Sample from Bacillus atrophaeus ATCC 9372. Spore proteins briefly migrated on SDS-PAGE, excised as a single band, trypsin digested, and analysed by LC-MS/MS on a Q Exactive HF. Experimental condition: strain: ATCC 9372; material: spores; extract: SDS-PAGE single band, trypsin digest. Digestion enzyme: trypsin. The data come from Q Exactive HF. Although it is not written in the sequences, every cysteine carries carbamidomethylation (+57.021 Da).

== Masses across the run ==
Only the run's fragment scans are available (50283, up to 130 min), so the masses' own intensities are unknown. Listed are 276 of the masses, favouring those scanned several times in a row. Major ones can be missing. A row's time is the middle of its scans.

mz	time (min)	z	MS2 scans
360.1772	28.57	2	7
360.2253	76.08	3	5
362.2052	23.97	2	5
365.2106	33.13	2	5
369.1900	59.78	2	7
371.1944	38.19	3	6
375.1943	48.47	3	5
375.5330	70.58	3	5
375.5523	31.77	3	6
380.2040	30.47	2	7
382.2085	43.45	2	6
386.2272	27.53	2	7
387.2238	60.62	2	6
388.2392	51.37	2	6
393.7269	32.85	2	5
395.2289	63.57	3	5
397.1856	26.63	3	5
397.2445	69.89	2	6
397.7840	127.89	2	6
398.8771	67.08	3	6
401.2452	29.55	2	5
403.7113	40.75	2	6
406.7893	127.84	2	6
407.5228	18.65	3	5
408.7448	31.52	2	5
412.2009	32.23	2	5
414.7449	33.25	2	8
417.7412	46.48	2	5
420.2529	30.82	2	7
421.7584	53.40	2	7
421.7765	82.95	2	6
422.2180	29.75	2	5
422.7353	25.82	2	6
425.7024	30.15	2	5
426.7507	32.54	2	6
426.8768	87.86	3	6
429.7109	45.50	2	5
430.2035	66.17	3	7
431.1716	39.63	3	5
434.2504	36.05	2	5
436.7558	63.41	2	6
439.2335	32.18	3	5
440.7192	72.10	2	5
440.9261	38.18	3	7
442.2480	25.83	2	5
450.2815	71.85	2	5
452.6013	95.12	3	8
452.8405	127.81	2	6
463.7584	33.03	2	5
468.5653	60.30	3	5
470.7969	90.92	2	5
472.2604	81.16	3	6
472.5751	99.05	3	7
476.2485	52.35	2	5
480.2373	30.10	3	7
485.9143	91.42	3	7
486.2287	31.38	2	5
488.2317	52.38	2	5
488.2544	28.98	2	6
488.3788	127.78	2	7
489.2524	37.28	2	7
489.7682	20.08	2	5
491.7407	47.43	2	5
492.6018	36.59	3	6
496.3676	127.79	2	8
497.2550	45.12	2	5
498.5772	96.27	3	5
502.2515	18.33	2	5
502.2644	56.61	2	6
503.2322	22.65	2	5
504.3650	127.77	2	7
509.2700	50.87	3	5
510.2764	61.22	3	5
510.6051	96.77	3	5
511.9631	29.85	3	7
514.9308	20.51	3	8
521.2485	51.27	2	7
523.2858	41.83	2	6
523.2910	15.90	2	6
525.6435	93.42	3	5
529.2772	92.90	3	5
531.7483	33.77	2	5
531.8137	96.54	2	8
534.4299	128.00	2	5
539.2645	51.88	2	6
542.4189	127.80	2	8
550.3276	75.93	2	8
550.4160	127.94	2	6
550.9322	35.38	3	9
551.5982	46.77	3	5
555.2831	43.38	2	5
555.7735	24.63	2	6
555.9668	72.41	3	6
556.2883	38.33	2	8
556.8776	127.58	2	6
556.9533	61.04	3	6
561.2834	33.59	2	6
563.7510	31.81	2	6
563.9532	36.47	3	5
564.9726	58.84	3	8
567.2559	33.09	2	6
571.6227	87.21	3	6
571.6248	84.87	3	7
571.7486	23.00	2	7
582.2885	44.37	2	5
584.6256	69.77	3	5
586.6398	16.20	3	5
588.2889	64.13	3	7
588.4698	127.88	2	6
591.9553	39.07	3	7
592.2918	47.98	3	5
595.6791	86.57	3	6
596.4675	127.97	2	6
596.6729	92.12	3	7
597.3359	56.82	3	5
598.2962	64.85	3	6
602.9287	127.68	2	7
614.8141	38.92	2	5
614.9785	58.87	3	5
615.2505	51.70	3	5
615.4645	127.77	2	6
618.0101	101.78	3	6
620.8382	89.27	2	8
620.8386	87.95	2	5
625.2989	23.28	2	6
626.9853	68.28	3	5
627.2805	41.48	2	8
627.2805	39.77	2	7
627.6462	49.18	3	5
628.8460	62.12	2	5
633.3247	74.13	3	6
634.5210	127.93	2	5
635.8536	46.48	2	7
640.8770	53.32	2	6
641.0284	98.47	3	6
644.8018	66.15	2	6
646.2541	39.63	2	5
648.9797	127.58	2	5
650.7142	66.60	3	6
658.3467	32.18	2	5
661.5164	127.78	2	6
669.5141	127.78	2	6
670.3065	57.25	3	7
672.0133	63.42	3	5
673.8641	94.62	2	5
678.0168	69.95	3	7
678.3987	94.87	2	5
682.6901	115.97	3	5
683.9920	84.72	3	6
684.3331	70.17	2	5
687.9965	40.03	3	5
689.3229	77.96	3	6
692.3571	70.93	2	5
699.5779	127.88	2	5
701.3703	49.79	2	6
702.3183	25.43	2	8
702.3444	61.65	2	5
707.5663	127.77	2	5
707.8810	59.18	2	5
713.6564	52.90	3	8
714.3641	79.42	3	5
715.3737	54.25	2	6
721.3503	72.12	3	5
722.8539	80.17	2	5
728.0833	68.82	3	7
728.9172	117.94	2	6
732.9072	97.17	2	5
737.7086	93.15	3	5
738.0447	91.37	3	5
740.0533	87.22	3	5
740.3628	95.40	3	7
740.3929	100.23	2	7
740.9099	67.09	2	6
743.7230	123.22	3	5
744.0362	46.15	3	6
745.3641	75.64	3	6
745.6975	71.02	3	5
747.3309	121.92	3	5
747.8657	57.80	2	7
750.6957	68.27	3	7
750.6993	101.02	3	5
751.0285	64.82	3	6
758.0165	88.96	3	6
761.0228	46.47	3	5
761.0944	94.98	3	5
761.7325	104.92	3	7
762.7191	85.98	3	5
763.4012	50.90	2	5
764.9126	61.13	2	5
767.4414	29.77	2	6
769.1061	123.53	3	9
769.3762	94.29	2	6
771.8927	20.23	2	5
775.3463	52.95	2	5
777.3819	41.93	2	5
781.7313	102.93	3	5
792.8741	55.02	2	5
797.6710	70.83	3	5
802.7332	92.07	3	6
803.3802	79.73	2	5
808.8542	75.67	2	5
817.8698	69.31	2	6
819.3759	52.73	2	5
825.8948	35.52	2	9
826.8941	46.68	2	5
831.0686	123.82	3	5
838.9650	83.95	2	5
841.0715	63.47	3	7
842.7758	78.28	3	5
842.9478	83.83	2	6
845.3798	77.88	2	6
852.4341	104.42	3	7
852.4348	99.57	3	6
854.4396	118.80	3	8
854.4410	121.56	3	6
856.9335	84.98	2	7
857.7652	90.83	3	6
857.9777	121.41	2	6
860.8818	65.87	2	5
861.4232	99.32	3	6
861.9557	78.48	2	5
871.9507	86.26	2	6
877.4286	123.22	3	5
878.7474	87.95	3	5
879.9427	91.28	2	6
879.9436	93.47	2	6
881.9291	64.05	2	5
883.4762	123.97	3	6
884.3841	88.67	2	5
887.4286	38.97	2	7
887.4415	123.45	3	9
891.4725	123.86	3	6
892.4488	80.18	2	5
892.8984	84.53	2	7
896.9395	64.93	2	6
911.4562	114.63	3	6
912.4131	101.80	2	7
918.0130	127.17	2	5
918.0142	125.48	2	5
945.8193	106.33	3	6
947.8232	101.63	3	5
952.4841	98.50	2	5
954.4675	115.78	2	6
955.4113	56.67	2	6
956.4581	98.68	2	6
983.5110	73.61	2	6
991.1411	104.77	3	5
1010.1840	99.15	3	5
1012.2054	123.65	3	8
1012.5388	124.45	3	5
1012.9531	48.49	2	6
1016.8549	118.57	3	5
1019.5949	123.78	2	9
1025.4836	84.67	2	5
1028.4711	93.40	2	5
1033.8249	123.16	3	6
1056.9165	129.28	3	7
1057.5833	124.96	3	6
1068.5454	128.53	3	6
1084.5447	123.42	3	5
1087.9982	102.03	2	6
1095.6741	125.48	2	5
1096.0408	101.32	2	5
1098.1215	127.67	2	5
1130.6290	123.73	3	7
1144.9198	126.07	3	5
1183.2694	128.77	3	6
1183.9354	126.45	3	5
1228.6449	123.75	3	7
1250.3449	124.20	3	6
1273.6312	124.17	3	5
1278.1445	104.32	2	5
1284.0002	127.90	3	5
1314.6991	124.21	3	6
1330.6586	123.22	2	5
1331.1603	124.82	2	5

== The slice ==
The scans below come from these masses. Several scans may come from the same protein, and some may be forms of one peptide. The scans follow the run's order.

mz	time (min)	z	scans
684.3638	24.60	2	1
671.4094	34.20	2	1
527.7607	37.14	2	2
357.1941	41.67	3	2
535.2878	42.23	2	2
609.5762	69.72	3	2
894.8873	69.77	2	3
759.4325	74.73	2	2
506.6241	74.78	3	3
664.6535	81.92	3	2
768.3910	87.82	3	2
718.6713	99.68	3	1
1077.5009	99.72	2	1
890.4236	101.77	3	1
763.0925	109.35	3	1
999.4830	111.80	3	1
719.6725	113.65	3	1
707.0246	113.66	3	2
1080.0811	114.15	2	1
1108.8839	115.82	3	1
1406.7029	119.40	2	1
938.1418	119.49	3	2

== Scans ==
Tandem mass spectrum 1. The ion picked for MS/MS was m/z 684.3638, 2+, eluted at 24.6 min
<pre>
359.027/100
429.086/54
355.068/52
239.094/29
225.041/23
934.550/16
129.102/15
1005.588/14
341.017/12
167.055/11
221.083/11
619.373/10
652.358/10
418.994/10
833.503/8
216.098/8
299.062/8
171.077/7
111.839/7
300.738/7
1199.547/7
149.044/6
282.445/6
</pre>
Top candidate: NTM[+15.9949]ATTLSGTVKK
Conf.: fairly confident
Annotated peaks: 129.102 [y1-H2O], 216.098 [b2], 619.373 [y6], 652.358 [parent-CH4SO++], 833.503 [y8], 934.550 [y9], 1005.588 [y10]

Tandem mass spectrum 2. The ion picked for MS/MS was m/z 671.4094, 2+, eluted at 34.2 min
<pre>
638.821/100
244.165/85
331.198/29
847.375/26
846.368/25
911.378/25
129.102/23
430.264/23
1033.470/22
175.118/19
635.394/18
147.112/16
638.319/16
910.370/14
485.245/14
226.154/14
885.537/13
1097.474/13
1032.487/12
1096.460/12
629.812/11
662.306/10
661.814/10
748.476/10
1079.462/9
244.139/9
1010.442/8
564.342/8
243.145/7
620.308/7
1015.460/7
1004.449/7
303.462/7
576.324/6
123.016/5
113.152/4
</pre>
Top candidate: TINKHLPLLHR
Conf.: fairly confident
Annotated peaks: 175.118 [y1], 564.342 [y9++], 576.324 [b5-H2O], 635.394 [y5], 748.476 [y6], 885.537 [y7]
Likely also present: NRVDYM[+15.9949]DVSPK [z=2] - 147.112 [y1], 244.165 [y2], 331.198 [y3], 430.264 [y4], 485.245 [b4], 910.370 [b7], 1096.460 [b9]

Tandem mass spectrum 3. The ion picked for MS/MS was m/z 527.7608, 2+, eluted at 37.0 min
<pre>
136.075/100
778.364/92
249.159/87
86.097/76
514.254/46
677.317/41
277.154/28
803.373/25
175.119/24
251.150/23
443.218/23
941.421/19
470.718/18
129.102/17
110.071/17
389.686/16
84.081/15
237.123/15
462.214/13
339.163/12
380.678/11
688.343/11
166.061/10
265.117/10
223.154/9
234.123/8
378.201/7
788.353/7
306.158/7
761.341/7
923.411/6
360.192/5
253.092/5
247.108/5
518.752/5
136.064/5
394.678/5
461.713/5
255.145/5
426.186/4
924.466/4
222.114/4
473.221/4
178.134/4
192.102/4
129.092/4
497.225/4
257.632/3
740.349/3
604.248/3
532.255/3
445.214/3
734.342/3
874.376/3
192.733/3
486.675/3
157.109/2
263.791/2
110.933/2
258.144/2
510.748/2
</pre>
Top candidate: LYTYAHMR
Conf.: confident
Annotated peaks: 86.097 [L/I immonium], 110.071 [H immonium], 136.075 [Y immonium], 157.109 [y1-H2O], 175.119 [y1], 237.123 [internal YT-CO], 247.108 [internal YT-H2O], 249.159 [a2], 257.632 [y4++], 265.117 [internal YT], 277.154 [b2], 306.158 [y2], 339.163 [y5++], 360.192 [b3-H2O], 378.201 [b3], 380.678 [y6-H2O++], 389.686 [y6++], 426.186 [y3-NH3], 443.218 [y3], 462.214 [y7-H2O++], 497.225 [y4-NH3], 514.254 [y4], 518.752 [parent-H2O++], 677.317 [y5], 761.341 [y6-NH3], 778.364 [y6], 923.411 [y7-H2O], 941.421 [y7]

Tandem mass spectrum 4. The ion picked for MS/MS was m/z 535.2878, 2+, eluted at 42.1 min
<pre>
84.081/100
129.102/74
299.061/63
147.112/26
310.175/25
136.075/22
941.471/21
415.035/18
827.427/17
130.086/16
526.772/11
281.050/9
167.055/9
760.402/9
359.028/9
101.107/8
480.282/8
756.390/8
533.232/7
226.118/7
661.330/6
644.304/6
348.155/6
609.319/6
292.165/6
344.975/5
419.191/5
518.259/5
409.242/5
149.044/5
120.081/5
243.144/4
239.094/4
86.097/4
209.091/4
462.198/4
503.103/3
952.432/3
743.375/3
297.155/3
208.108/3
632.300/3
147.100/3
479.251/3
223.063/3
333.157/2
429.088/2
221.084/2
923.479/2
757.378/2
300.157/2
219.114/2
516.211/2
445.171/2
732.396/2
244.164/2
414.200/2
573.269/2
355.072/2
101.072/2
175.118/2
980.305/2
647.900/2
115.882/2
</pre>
Top candidate: KNAFEAVYK
Conf.: confident
Annotated peaks: 84.081 [K-NH3 immonium], 101.107 [a1], 120.081 [F immonium], 129.102 [y1-H2O], 130.086 [y1-NH3], 136.075 [Y immonium], 147.112 [y1], 226.118 [b2-NH3], 243.144 [b2], 292.165 [y2-H2O], 297.155 [b3-NH3], 300.157 [internal EAV], 310.175 [y2], 333.157 [internal NAF], 348.155 [internal AFE], 409.242 [y3], 419.191 [internal AFEA], 462.198 [internal NAFE], 480.282 [y4], 526.772 [parent-NH3++], 573.269 [b5-NH3], 609.319 [y5], 644.304 [b6-NH3], 661.330 [b6], 743.375 [b7-NH3], 756.390 [y6], 760.402 [b7], 827.427 [y7], 941.471 [y8]

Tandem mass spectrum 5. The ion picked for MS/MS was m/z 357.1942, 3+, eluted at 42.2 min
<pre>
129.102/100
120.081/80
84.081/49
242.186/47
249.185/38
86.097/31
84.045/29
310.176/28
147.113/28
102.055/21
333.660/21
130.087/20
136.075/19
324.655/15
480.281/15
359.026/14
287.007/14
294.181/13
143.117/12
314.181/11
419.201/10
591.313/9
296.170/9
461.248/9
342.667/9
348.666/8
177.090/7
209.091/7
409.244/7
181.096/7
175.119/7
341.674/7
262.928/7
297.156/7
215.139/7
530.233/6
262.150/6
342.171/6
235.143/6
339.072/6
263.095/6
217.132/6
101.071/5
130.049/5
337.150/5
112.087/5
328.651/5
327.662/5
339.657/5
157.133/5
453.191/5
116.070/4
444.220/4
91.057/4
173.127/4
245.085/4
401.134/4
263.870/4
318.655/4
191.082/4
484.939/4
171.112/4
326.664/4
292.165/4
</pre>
The same neutral mass as scan 4, in a different charge state and at about the same time. The peaks in common include scan 4's y1, y2, y3 and y4.
Top candidate: KNAFEAVYK
Conf.: confident
Annotated peaks: 84.045 [E-H2O immonium], 84.081 [K-NH3 immonium], 102.055 [E immonium], 120.081 [F immonium], 129.102 [y1-H2O], 130.087 [y1-NH3], 136.075 [Y immonium], 147.113 [y1], 292.165 [y2-H2O], 296.170 [b3-H2O], 297.156 [b3-NH3], 310.176 [y2], 314.181 [b3], 409.244 [y3], 444.220 [b4-NH3], 461.248 [b4], 480.281 [y4], 591.313 [y5-H2O]

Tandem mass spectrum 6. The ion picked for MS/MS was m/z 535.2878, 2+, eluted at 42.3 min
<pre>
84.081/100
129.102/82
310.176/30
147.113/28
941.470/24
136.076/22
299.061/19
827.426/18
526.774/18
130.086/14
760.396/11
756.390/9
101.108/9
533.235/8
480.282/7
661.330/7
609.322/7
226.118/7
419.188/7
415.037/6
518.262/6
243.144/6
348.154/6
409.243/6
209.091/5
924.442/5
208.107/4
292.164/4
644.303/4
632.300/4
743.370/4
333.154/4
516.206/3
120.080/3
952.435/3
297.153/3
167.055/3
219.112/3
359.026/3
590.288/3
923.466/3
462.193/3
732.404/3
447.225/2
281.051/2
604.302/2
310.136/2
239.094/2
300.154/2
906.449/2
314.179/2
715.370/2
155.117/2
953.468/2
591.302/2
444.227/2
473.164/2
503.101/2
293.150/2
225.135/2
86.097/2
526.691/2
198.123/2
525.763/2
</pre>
The same precursor as scan 4 and at about the same time. The peaks in common include that scan's y1, y2, y3, y4, y5, y6, y7 and y8.
Top candidate: KNAFEAVYK
Conf.: confident
Annotated peaks: 84.081 [K-NH3 immonium], 101.108 [a1], 120.080 [F immonium], 129.102 [y1-H2O], 130.086 [y1-NH3], 136.076 [Y immonium], 147.113 [y1], 219.112 [internal AF], 225.135 [b2-H2O], 226.118 [b2-NH3], 243.144 [b2], 292.164 [y2-H2O], 293.150 [y2-NH3], 297.153 [b3-NH3], 300.154 [internal EAV], 310.176 [y2], 314.179 [b3], 333.154 [internal NAF], 348.154 [internal AFE], 409.243 [y3], 419.188 [internal AFEA], 444.227 [b4-NH3], 447.225 [internal FEAV], 480.282 [y4], 526.774 [parent-NH3++], 590.288 [b5], 609.322 [y5], 644.303 [b6-NH3], 661.330 [b6], 732.404 [a7], 743.370 [b7-NH3], 756.390 [y6], 760.396 [b7], 827.426 [y7], 923.466 [b8], 924.442 [y8-NH3], 941.470 [y8]

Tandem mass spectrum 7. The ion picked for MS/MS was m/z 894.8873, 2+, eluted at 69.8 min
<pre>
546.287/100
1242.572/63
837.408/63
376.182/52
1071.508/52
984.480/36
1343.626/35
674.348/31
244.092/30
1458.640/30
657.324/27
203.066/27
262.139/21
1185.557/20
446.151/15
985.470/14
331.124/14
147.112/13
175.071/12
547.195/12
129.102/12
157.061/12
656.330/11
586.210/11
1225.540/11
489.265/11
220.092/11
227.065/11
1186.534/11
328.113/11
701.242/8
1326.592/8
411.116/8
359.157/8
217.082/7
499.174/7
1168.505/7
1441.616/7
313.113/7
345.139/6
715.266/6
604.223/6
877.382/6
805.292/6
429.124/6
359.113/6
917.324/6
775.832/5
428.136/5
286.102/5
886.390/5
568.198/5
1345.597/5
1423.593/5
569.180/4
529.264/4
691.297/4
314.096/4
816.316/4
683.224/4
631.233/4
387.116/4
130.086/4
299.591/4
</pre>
Top candidate: SDQDTGNSFYQGLNDK
Conf.: confident
Annotated peaks: 129.102 [y1-H2O], 130.086 [y1-NH3], 147.112 [y1], 175.071 [a2], 203.066 [b2], 217.082 [internal DT], 244.092 [internal DQ], 262.139 [y2], 313.113 [b3-H2O], 314.096 [b3-NH3], 331.124 [b3], 345.139 [internal QDT], 359.157 [y3-NH3], 376.182 [y3], 428.136 [b4-H2O], 429.124 [b4-NH3], 446.151 [b4], 489.265 [y4], 529.264 [y5-NH3], 546.287 [y5], 547.195 [b5], 586.210 [b6-H2O], 604.223 [b6], 656.330 [y6-H2O], 657.324 [y6-NH3], 674.348 [y6], 701.242 [b7-NH3], 805.292 [b8], 837.408 [y7], 984.480 [y8], 1071.508 [y9], 1185.557 [y10], 1225.540 [y11-NH3], 1242.572 [y11], 1326.592 [y12-NH3], 1343.626 [y12], 1441.616 [y13-NH3], 1458.640 [y13]

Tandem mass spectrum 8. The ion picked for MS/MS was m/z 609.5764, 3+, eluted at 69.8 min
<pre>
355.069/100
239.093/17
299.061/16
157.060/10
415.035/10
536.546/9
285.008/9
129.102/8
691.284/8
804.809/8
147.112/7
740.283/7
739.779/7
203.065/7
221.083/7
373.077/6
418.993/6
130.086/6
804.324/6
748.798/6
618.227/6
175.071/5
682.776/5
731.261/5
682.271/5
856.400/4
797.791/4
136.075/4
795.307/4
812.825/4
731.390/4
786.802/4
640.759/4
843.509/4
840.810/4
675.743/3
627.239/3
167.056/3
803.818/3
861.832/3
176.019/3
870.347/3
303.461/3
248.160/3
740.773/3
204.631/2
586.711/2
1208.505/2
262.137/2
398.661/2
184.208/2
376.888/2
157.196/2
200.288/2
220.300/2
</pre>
Top candidate: SDQDTGNSFYQGLNDK with a calcium ion in place of two protons (+37.947 Da) (unlocalised)
Conf.: tentative
Annotated peaks: 129.102 [y1-H2O], 130.086 [y1-NH3], 136.075 [Y immonium], 147.112 [y1], 175.071 [a2], 203.065 [b2], 640.759 [y11++], 682.271 [y12-H2O++], 682.776 [y12-NH3++], 691.284 [y12++], 740.283 [y13-NH3++], 748.798 [y13++], 803.818 [y14-H2O++], 804.324 [y14-NH3++], 812.825 [y14++], 861.832 [y15-NH3++], 870.347 [y15++]

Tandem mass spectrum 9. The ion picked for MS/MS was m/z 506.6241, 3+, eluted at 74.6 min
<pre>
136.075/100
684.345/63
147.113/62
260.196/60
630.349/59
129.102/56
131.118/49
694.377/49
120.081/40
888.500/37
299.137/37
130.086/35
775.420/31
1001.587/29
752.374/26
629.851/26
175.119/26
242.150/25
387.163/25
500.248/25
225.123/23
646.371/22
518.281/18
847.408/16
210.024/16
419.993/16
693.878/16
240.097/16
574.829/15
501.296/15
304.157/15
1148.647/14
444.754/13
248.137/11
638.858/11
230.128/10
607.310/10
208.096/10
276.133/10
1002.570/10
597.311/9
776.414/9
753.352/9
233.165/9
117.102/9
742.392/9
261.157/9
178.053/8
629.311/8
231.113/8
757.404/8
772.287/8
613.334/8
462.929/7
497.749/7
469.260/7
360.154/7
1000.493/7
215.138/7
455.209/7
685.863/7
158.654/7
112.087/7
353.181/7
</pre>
Top candidate: LQQFLLEKEELK
Conf.: confident
Annotated peaks: 120.081 [F immonium], 129.102 [y1-H2O], 130.086 [y1-NH3], 147.113 [y1], 225.123 [b2-NH3], 233.165 [internal FL-CO], 242.150 [b2], 248.137 [internal QF-CO], 260.196 [y2], 261.157 [internal FL], 276.133 [internal QF], 353.181 [b3-NH3], 444.754 [y7++], 500.248 [b4-NH3], 501.296 [y8++], 518.281 [y4], 574.829 [y9++], 613.334 [b5-NH3], 629.851 [y10-H2O++], 638.858 [y10++], 646.371 [y5], 693.878 [y11-H2O++], 694.377 [y11-NH3++], 757.404 [y6-H2O], 775.420 [y6], 888.500 [y7], 1001.587 [y8], 1148.647 [y9]

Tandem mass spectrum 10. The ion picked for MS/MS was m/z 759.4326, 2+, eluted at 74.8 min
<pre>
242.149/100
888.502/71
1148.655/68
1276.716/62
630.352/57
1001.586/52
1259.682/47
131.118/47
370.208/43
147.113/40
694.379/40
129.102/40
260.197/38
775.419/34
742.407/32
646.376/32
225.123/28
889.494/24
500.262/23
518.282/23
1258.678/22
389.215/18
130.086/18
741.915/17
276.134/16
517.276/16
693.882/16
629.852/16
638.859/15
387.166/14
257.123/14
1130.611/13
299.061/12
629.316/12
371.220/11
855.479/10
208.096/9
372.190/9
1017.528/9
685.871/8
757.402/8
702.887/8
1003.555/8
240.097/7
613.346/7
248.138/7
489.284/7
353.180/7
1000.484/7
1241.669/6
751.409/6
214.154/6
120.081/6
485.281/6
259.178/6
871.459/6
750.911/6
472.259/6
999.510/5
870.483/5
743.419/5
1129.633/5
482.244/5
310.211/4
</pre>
The same neutral mass as scan 9, at another charge and at about the same time. Shared peaks include scan 9's y2, y4, y5, y6, y7, y8, y9 and y10++.
Top candidate: LQQFLLEKEELK
Conf.: confident
Annotated peaks: 120.081 [F immonium], 129.102 [y1-H2O], 130.086 [y1-NH3], 147.113 [y1], 214.154 [a2], 225.123 [b2-NH3], 242.149 [b2], 248.138 [internal QF-CO], 257.123 [internal QQ], 260.197 [y2], 276.134 [internal QF], 353.180 [b3-NH3], 370.208 [b3], 389.215 [internal QFL], 489.284 [a4], 517.276 [b4], 518.282 [y4], 629.852 [y10-H2O++], 638.859 [y10++], 646.376 [y5], 693.882 [y11-H2O++], 694.379 [y11-NH3++], 702.887 [y11++], 750.911 [parent-NH3++], 751.409 [parent-NH3++ isotope], 757.402 [y6-H2O], 775.419 [y6], 888.502 [y7], 1001.586 [y8], 1129.633 [b9], 1148.655 [y9], 1259.682 [y10-NH3], 1276.716 [y10]

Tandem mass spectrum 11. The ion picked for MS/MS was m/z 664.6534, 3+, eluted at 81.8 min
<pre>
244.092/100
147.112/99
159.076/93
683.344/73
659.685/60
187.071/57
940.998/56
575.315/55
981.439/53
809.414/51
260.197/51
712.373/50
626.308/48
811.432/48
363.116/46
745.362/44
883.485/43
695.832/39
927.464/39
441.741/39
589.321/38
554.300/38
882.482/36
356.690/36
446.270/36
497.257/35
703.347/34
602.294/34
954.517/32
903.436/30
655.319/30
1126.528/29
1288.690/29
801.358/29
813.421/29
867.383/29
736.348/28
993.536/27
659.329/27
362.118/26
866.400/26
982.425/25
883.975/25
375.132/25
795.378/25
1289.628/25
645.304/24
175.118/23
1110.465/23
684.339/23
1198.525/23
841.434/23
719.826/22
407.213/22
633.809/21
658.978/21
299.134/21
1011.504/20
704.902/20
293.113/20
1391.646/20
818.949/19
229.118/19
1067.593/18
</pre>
Top candidate: DAGMKVTYDEAKEYMLK
Conf.: confident
Annotated peaks: 147.112 [y1], 159.076 [a2], 187.071 [b2], 244.092 [b3], 260.197 [y2], 293.113 [internal EY], 375.132 [b4], 441.741 [y7++], 497.257 [y8-H2O++], 554.300 [y4], 602.294 [b6], 626.308 [y16+++], 645.304 [y10++], 655.319 [b12++], 658.978 [parent-NH3+++], 683.344 [y5], 695.832 [y11++], 703.347 [b7], 719.826 [b13++], 736.348 [y12-H2O++], 745.362 [y12++], 801.358 [b14++], 809.414 [y13++], 811.432 [y6], 866.400 [b8], 882.482 [y7], 903.436 [y15++], 981.439 [b9], 1011.504 [y8], 1110.465 [b10], 1126.528 [y9], 1289.628 [y10]

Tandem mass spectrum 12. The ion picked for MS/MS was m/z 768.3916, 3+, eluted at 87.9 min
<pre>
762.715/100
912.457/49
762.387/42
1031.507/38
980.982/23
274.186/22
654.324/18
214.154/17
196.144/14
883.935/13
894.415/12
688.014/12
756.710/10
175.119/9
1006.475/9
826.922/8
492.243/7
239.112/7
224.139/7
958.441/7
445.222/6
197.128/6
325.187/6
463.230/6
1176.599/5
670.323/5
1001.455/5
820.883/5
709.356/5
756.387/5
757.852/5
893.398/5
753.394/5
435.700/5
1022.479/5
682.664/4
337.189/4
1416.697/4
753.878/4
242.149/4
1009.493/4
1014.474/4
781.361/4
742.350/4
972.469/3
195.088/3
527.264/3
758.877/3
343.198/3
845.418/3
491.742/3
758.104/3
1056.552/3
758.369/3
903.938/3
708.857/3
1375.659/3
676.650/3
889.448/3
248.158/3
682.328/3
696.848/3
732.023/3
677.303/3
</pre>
Top candidate: QITHGNFINFLESENREVR
Conf.: confident
Annotated peaks: 175.119 [y1], 195.088 [internal HG], 214.154 [a2], 224.139 [b2-H2O], 239.112 [internal TH], 242.149 [b2], 274.186 [y2], 325.187 [b3-H2O], 337.189 [y5++], 343.198 [b3], 445.222 [y7++], 463.230 [b4-NH3], 654.324 [y16+++], 696.848 [y11++], 753.394 [y12++], 762.387 [parent-H2O+++], 762.715 [parent-NH3+++], 781.361 [b7-NH3], 826.922 [y13++], 883.935 [y14++], 889.448 [y7], 903.938 [y15-NH3++], 912.457 [y15++], 972.469 [y16-NH3++], 980.982 [y16++], 1001.455 [y8-NH3], 1006.475 [b17-H2O++], 1031.507 [y17++], 1375.659 [y11-NH3]

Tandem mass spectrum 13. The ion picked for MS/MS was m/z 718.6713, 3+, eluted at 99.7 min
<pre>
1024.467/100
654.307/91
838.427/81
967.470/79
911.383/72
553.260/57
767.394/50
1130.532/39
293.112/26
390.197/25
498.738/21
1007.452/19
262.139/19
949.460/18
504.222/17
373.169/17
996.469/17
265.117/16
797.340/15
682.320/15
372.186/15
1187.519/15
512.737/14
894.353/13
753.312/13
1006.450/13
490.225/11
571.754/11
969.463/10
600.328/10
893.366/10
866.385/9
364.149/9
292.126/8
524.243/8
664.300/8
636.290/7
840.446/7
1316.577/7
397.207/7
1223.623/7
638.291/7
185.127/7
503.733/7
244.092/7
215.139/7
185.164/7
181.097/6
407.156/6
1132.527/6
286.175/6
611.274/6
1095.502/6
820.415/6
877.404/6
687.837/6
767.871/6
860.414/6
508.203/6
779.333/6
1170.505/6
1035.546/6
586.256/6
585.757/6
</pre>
Top candidate: GTLDHSADNLYEALTYQDK
Conf.: confident
Annotated peaks: 185.127 [internal AL], 215.139 [internal TL], 244.092 [internal QD], 262.139 [y2], 265.117 [internal TY], 286.175 [internal ALT], 292.126 [internal YQ], 293.112 [internal YE], 364.149 [internal YEA], 372.186 [y3-H2O], 373.169 [y3-NH3], 390.197 [y3], 407.156 [internal YQD], 503.733 [b10-H2O++], 504.222 [b10-NH3++], 508.203 [internal TYQD], 512.737 [b10++], 524.243 [b5], 553.260 [y4], 585.757 [b11-NH3++], 586.256 [b11-NH3++ isotope], 611.274 [b6], 636.290 [y5-H2O], 654.307 [y5], 664.300 [b7-H2O], 682.320 [b7], 767.394 [y6], 779.333 [b8-H2O], 797.340 [b8], 820.415 [y7-H2O], 838.427 [y7], 893.366 [b9-H2O], 894.353 [b9-NH3], 911.383 [b9], 949.460 [y8-H2O], 967.470 [y8], 996.469 [a10], 1006.450 [b10-H2O], 1024.467 [b10], 1130.532 [y9], 1170.505 [b11-NH3], 1187.519 [b11], 1316.577 [b12]

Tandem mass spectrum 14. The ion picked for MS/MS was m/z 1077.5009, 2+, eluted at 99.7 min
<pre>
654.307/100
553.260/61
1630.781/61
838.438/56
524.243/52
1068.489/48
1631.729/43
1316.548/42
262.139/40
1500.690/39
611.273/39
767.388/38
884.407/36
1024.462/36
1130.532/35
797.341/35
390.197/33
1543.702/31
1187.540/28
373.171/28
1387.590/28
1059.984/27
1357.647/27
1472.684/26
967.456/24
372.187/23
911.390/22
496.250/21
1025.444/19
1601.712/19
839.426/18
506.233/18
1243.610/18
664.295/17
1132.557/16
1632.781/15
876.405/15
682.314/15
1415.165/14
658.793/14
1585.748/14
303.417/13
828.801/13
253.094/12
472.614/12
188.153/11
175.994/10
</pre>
The same neutral mass as scan 13, at another charge and at about the same time. The peaks in common include scan 13's y2, y3, y4, y5, y6, y7, y8 and y9.
Top candidate: GTLDHSADNLYEALTYQDK
Conf.: confident
Annotated peaks: 253.094 [internal DH], 262.139 [y2], 372.187 [y3-H2O], 373.171 [y3-NH3], 390.197 [y3], 496.250 [a5], 506.233 [b5-H2O], 524.243 [b5], 553.260 [y4], 611.273 [b6], 654.307 [y5], 658.793 [b12++], 664.295 [b7-H2O], 682.314 [b7], 767.388 [y6], 797.341 [b8], 838.438 [y7], 884.407 [y15++], 911.390 [b9], 967.456 [y8], 1024.462 [b10], 1068.489 [parent-H2O++], 1130.532 [y9], 1187.540 [b11], 1243.610 [y10], 1357.647 [y11], 1387.590 [b13], 1472.684 [y12], 1500.690 [b14], 1543.702 [y13], 1630.781 [y14]

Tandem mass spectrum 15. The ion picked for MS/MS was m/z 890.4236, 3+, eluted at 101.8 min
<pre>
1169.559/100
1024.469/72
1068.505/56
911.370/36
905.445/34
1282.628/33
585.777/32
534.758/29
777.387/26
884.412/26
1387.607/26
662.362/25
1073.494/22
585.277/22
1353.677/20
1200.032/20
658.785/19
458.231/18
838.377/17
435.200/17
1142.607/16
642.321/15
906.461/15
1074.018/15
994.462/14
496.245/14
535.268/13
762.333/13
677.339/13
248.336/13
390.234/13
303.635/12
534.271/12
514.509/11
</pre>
Compared with scan 13, this peptide measures about 515.26 Da heavier. Recurring here: that scan's b9 and b10. Shifted by that mass: that scan's y2 to 777.387 (y6 here), y3 to 905.445 (y7 here), y4 to 1068.505 (y8 here), y5 to 1169.559 (y9 here), y6 to 1282.628 (y10 here).
Top candidate: GTLDHSADNLYEALTYQDKVMER
Conf.: confident
Annotated peaks: 435.200 [y3], 534.271 [y4], 534.758 [y8++], 585.277 [y9++], 658.785 [b12++], 662.362 [y5], 677.339 [y11++], 777.387 [y6], 884.412 [parent-H2O+++], 905.445 [y7], 911.370 [b9], 994.462 [y16++], 1024.469 [b10], 1068.505 [y8], 1073.494 [y18++], 1169.559 [y9], 1282.628 [y10], 1353.677 [y11], 1387.607 [b13]

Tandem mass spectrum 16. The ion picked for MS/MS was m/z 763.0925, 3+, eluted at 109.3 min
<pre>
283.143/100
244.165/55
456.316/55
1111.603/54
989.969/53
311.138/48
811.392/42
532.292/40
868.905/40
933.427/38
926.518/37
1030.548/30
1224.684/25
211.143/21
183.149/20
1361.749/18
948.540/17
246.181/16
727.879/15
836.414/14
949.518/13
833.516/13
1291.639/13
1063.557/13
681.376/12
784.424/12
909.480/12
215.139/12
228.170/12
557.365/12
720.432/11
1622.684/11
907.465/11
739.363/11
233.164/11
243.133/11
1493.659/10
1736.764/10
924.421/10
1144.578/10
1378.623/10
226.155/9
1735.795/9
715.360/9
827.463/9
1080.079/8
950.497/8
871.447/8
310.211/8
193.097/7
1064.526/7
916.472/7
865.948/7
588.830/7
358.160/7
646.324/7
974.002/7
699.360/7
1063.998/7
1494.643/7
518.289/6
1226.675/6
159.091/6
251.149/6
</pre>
Top candidate: KVLELDEVHIYDLYTPLVK
Conf.: confident
Annotated peaks: 211.143 [b2-NH3], 215.139 [internal LE-CO], 228.170 [b2], 243.133 [internal LE], 246.181 [y2], 251.149 [internal HI], 310.211 [internal PLV], 358.160 [internal ELD], 456.316 [y4], 532.292 [b9++], 557.365 [y5], 588.830 [b10++], 681.376 [y11++], 720.432 [y6], 727.879 [b12++], 784.424 [b13++], 827.463 [b7], 833.516 [y7], 865.948 [b14++], 907.465 [b15-H2O++], 909.480 [y15++], 916.472 [b15++], 926.518 [b8], 948.540 [y8], 974.002 [y16++], 1030.548 [y17++], 1080.079 [y18++], 1111.603 [y9], 1224.684 [y10], 1361.749 [y11]

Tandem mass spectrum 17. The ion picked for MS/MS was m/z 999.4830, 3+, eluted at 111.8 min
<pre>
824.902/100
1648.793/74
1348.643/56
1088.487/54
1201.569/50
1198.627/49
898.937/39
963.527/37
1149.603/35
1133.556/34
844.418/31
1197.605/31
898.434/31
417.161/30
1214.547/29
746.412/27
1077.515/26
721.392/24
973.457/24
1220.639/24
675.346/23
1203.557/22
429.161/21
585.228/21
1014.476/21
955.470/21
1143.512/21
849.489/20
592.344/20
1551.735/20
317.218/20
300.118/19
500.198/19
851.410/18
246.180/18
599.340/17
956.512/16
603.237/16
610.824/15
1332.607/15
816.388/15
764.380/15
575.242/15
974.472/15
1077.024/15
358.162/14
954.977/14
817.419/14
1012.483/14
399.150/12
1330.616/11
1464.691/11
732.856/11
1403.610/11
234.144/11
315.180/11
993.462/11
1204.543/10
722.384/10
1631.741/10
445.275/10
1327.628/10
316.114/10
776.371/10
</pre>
Top candidate: AEDTWKLEDIFPSDEAWNKEFQAVK
Conf.: confident
Annotated peaks: 246.180 [y2], 300.118 [internal PSD], 315.180 [internal WK], 316.114 [b3], 317.218 [y3], 358.162 [internal LED], 399.150 [b4-H2O], 417.161 [b4], 429.161 [internal PSDE], 445.275 [y4], 500.198 [internal PSDEA], 575.242 [a5], 585.228 [b5-H2O], 592.344 [y5], 603.237 [b5], 610.824 [y10++], 675.346 [y11++], 721.392 [y6], 732.856 [y12++], 776.371 [y13++], 816.388 [y14-NH3++], 824.902 [y14++], 844.418 [b7], 849.489 [y7], 898.434 [y15++], 898.937 [y15++ isotope], 954.977 [y16++], 963.527 [y8], 973.457 [b8], 1012.483 [y17++], 1077.024 [y18++], 1088.487 [b9], 1133.556 [y19++], 1149.603 [y9], 1197.605 [y20++], 1201.569 [b10], 1220.639 [y10], 1330.616 [b11-H2O], 1348.643 [b11], 1464.691 [y12], 1551.735 [y13], 1648.793 [y14]

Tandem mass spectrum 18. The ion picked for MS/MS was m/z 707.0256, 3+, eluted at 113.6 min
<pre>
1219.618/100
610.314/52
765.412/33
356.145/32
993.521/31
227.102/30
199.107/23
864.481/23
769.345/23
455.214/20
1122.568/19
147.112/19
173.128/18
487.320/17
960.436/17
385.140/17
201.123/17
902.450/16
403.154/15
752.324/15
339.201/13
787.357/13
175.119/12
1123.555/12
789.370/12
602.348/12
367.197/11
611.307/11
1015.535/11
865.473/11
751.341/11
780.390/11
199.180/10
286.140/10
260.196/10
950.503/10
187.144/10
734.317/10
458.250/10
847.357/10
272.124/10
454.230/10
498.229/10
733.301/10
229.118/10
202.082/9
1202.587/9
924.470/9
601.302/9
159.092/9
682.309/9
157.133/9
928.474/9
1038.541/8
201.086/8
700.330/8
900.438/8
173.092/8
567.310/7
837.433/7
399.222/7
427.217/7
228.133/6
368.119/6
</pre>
Top candidate: EAALSNNSIPEEVYDNLIK
Conf.: confident
Annotated peaks: 147.112 [y1], 173.092 [a2], 173.128 [internal LS-CO], 187.144 [y3++], 199.107 [internal PE-CO], 201.086 [b2], 201.123 [internal LS], 202.082 [internal SN], 227.102 [internal PE], 228.133 [internal NL], 229.118 [internal EV], 260.196 [y2], 272.124 [b3], 356.145 [internal PEE], 367.197 [b4-H2O], 403.154 [internal SNNS], 427.217 [internal SIPE], 454.230 [b5-H2O], 455.214 [internal PEEV], 487.320 [y4], 601.302 [y10-H2O++], 602.348 [y5], 610.314 [y10++], 682.309 [b7-H2O], 700.330 [b7], 733.301 [internal PEEVYD], 765.412 [y6], 769.345 [b8-H2O], 787.357 [b8], 864.481 [y7], 900.438 [b9], 924.470 [y16++], 993.521 [y8], 1122.568 [y9], 1202.587 [y10-NH3], 1219.618 [y10]

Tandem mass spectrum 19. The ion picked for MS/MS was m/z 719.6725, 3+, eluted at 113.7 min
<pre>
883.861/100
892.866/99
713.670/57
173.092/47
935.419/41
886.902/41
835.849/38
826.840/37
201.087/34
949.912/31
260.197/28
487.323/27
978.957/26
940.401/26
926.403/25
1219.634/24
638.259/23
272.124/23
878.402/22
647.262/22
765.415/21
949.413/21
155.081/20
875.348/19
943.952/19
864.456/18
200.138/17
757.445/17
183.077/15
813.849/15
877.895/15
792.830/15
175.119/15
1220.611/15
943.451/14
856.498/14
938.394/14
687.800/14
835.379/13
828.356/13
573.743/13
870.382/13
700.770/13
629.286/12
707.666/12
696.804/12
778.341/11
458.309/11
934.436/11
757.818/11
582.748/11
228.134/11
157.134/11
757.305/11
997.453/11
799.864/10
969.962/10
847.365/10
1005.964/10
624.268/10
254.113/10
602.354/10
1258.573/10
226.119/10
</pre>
Top candidate: EAALSNNSIPEEVYDNLIK with a calcium ion in place of two protons (+37.947 Da); the site is not settled
Conf.: tentative
Annotated peaks: 173.092 [a2], 183.077 [b2-H2O], 201.087 [b2], 254.113 [b3-H2O], 260.197 [y2], 272.124 [b3], 487.323 [y4], 602.354 [y5], 629.286 [y10++], 713.670 [parent-H2O+++], 765.415 [y6], 877.895 [y15-H2O++], 878.402 [y15-H2O++ isotope], 886.902 [y15++], 934.436 [y16-H2O++], 943.451 [y16++], 943.952 [y16++ isotope], 969.962 [y17-H2O++], 978.957 [y17++], 1005.964 [y18-NH3++]

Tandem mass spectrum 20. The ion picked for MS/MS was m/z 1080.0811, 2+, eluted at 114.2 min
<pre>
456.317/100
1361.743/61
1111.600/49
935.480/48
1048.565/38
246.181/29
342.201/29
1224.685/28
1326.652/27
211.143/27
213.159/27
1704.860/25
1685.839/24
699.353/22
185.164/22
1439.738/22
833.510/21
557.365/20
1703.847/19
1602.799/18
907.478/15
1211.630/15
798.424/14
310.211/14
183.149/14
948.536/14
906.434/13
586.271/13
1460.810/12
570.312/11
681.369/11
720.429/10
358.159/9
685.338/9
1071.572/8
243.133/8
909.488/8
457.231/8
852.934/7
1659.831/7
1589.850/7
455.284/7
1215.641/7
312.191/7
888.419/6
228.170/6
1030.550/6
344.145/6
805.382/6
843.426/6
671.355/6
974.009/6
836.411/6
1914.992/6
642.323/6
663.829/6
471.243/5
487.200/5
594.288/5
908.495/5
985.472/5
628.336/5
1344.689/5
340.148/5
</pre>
Relative to scan 16, this peptide measures about 128.11 Da lighter. Shared peaks include that scan's y8, y9, y10, y11, y11++, y15++, y16++ and y17++. Moved by the same mass, divided by the ion's charge: that scan's b7 to 699.353 (b6 here), b8 to 798.424 (b7 here), b12++ to 663.829 (b11++ here).
Top candidate: VLELDEVHIYDLYTPLVK
Conf.: confident
Annotated peaks: 183.149 [internal PL-CO], 185.164 [a2], 211.143 [internal PL], 213.159 [b2], 228.170 [y2-H2O], 243.133 [internal LE], 246.181 [y2], 310.211 [internal PLV], 312.191 [internal TPL], 340.148 [internal ELD-H2O], 342.201 [b3], 344.145 [internal DEV], 358.159 [internal ELD], 455.284 [b4], 456.317 [y4], 457.231 [internal LDEV], 471.243 [internal LELD], 487.200 [internal ELDE], 557.365 [y5], 570.312 [b5], 663.829 [b11++], 671.355 [a6], 681.369 [y11++], 699.353 [b6], 720.429 [y6], 798.424 [b7], 833.510 [y7], 843.426 [b14-H2O++], 909.488 [y15++], 935.480 [b8], 948.536 [y8], 974.009 [y16++], 1030.550 [y17++], 1048.565 [b9], 1071.572 [parent-NH3++], 1111.600 [y9], 1211.630 [b10], 1224.685 [y10], 1326.652 [b11], 1361.743 [y11], 1439.738 [b12], 1460.810 [y12], 1589.850 [y13], 1602.799 [b13], 1685.839 [b14-H2O], 1703.847 [b14], 1704.860 [b14 isotope]

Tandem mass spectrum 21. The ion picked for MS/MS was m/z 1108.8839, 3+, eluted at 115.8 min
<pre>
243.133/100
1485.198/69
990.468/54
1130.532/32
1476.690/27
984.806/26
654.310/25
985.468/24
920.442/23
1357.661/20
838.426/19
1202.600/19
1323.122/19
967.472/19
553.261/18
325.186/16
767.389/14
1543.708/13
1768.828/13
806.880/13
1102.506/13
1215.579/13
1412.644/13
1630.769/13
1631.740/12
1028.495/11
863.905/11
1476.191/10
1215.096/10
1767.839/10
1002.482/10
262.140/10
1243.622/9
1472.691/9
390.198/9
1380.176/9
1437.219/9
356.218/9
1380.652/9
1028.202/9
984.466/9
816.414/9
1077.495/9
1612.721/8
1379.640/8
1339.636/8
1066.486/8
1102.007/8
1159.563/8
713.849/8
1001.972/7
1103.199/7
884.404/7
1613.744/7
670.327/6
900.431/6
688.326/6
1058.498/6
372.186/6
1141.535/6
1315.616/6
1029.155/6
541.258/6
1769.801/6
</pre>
Compared with scan 13, the neutral mass is about 1170.64 Da heavier. Recurring here: scan 13's y2, y3, y4, y5, y6, y7, y8 and y9.
Top candidate: ELIPNLSEFKGTLDHSADNLYEALTYQDK
Conf.: confident
Annotated peaks: 243.133 [b2], 262.140 [y2], 325.186 [internal IPN], 356.218 [b3], 372.186 [y3-H2O], 390.198 [y3], 541.258 [internal PNLSE], 553.261 [y4], 654.310 [y5], 670.327 [y11-H2O++], 688.326 [internal PNLSEF], 767.389 [y6], 806.880 [y14-H2O++], 838.426 [y7], 884.404 [y15++], 967.472 [y8], 1077.495 [y19++], 1103.199 [parent-NH3+++], 1130.532 [y9], 1141.535 [y20++], 1215.096 [y21++], 1243.622 [y10], 1323.122 [y23++], 1339.636 [y11-H2O], 1357.661 [y11], 1379.640 [y24++], 1472.691 [y12], 1476.191 [y26-H2O++], 1476.690 [y26-NH3++], 1485.198 [y26++], 1543.708 [y13], 1612.721 [y14-H2O], 1613.744 [y14-NH3], 1630.769 [y14], 1767.839 [y15], 1768.828 [y15 isotope]

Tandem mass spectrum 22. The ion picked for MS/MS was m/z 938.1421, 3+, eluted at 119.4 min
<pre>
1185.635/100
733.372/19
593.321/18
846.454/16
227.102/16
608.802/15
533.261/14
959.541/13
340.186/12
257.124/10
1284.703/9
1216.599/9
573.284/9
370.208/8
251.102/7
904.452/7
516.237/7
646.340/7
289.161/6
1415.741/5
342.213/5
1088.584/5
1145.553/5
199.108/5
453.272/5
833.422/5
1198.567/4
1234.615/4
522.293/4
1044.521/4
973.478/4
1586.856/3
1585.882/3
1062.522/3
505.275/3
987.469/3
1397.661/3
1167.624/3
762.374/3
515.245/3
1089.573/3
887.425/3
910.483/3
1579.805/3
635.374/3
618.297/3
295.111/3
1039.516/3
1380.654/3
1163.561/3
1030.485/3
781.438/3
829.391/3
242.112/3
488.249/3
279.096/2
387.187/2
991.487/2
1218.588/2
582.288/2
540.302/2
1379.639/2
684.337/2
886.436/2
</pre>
Top candidate: AANLYTQAASATAYMVPEILSIQEEK
Conf.: confident
Annotated peaks: 199.108 [internal PE-CO], 227.102 [internal PE], 257.124 [b3], 295.111 [internal YM], 340.186 [internal PEI], 342.213 [a4], 370.208 [b4], 387.187 [y3-H2O], 453.272 [internal PEIL], 515.245 [y4-H2O], 533.261 [y4], 540.302 [internal PEILS], 593.321 [y10++], 646.340 [y5], 733.372 [y6], 762.374 [b7], 833.422 [b8], 846.454 [y7], 886.436 [b9-H2O], 887.425 [b9-NH3], 904.452 [b9], 959.541 [y8], 973.478 [b10-H2O], 991.487 [b10], 1044.521 [b11-H2O], 1062.522 [b11], 1088.584 [y9], 1145.553 [b12-H2O], 1163.561 [b12], 1167.624 [y10-H2O], 1185.635 [y10], 1216.599 [b13-H2O], 1234.615 [b13], 1284.703 [y11], 1380.654 [b14-NH3], 1397.661 [b14], 1415.741 [y12]

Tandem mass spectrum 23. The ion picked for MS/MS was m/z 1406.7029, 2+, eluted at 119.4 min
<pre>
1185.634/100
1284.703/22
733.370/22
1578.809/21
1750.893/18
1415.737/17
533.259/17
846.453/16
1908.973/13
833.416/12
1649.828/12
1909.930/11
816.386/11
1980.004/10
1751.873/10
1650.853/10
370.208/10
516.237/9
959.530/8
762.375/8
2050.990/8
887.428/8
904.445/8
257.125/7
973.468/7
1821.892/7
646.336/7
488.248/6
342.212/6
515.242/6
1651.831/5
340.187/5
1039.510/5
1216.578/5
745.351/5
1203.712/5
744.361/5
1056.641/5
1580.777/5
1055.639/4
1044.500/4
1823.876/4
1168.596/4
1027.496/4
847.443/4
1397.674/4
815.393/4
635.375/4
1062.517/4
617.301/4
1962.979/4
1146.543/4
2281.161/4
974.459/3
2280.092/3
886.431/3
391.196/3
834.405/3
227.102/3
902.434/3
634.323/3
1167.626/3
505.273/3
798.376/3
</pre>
The same neutral mass as scan 22, in a different charge state and at about the same time. The peaks in common include that scan's y4, y5, y6, y7, y8, y10, y11 and y12.
Top candidate: AANLYTQAASATAYMVPEILSIQEEK
Conf.: confident
Annotated peaks: 227.102 [internal PE], 257.125 [b3], 340.187 [internal PEI], 342.212 [a4], 370.208 [b4], 391.196 [internal NLY], 515.242 [y4-H2O], 516.237 [b5-NH3], 533.259 [y4], 617.301 [b6-NH3], 634.323 [b6], 646.336 [y5], 733.370 [y6], 744.361 [b7-H2O], 745.351 [b7-NH3], 762.375 [b7], 815.393 [b8-H2O], 816.386 [b8-NH3], 833.416 [b8], 846.453 [y7], 886.431 [b9-H2O], 887.428 [b9-NH3], 904.445 [b9], 959.530 [y8], 973.468 [b10-H2O], 974.459 [b10-NH3], 1044.500 [b11-H2O], 1062.517 [b11], 1146.543 [b12-NH3], 1167.626 [y10-H2O], 1168.596 [y10-NH3], 1185.634 [y10], 1216.578 [b13-H2O], 1284.703 [y11], 1397.674 [b14], 1415.737 [y12], 1578.809 [y13], 1649.828 [y14], 1750.893 [y15], 1908.973 [y17], 1962.979 [y18-NH3], 1980.004 [y18]

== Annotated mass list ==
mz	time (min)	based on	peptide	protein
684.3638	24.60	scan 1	NTM[+15.9949]ATTLSGTVKK	Oligopeptidase F (A0ABM5LV82)
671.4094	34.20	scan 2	TINKHLPLLHR	Oligopeptidase F (A0ABM5LV82)
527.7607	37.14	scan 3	LYTYAHMR	Oligopeptidase F (A0ABM5LV82)
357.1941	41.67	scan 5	KNAFEAVYK	Oligopeptidase F (A0ABM5LV82)
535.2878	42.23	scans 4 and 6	KNAFEAVYK	Oligopeptidase F (A0ABM5LV82)
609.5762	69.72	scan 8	SDQDTGNSFYQGLNDK plus a calcium ion in place of two protons (+37.947 Da), site not determined (only a guess)	Oligopeptidase F (A0ABM5LV82), if the peptide is right
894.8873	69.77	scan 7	SDQDTGNSFYQGLNDK	Oligopeptidase F (A0ABM5LV82)
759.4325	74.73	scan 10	LQQFLLEKEELK	Oligopeptidase F (A0ABM5LV82)
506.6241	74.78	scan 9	LQQFLLEKEELK	Oligopeptidase F (A0ABM5LV82)
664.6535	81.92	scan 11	DAGMKVTYDEAKEYMLK	Oligopeptidase F (A0ABM5LV82)
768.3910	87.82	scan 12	QITHGNFINFLESENREVR	Oligopeptidase F (A0ABM5LV82)
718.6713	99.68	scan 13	GTLDHSADNLYEALTYQDK	Oligopeptidase F (A0ABM5LV82)
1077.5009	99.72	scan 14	GTLDHSADNLYEALTYQDK	Oligopeptidase F (A0ABM5LV82)
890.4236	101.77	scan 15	GTLDHSADNLYEALTYQDKVMER	Oligopeptidase F (A0ABM5LV82)
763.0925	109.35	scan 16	KVLELDEVHIYDLYTPLVK	Oligopeptidase F (A0ABM5LV82)
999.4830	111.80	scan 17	AEDTWKLEDIFPSDEAWNKEFQAVK	Oligopeptidase F (A0ABM5LV82)
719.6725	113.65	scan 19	EAALSNNSIPEEVYDNLIK + a calcium ion in place of two protons (+37.947 Da) (site open) (only a guess)	Oligopeptidase F (A0ABM5LV82), if the peptide is right
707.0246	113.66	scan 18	EAALSNNSIPEEVYDNLIK	Oligopeptidase F (A0ABM5LV82)
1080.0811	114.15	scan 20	VLELDEVHIYDLYTPLVK	Oligopeptidase F (A0ABM5LV82)
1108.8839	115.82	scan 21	ELIPNLSEFKGTLDHSADNLYEALTYQDK	Oligopeptidase F (A0ABM5LV82)
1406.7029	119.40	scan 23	AANLYTQAASATAYMVPEILSIQEEK	Oligopeptidase F (A0ABM5LV82)
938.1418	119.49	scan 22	AANLYTQAASATAYMVPEILSIQEEK	Oligopeptidase F (A0ABM5LV82)

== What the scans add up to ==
- Scans 1, 2, 3, 4, 5, 6, 7, 9, 10, 11, 12, 13, 14, 15, 16, 17, 18, 20, 21, 22 and 23: 16 peptides of Oligopeptidase F (BATR1942_03410, A0ABM5LV82). These scans cover residues 79-136, 140-201, 262-289, 296-308, 323-352 and 359-394 of its 670 residues. Scans 8 and 19 may belong here too.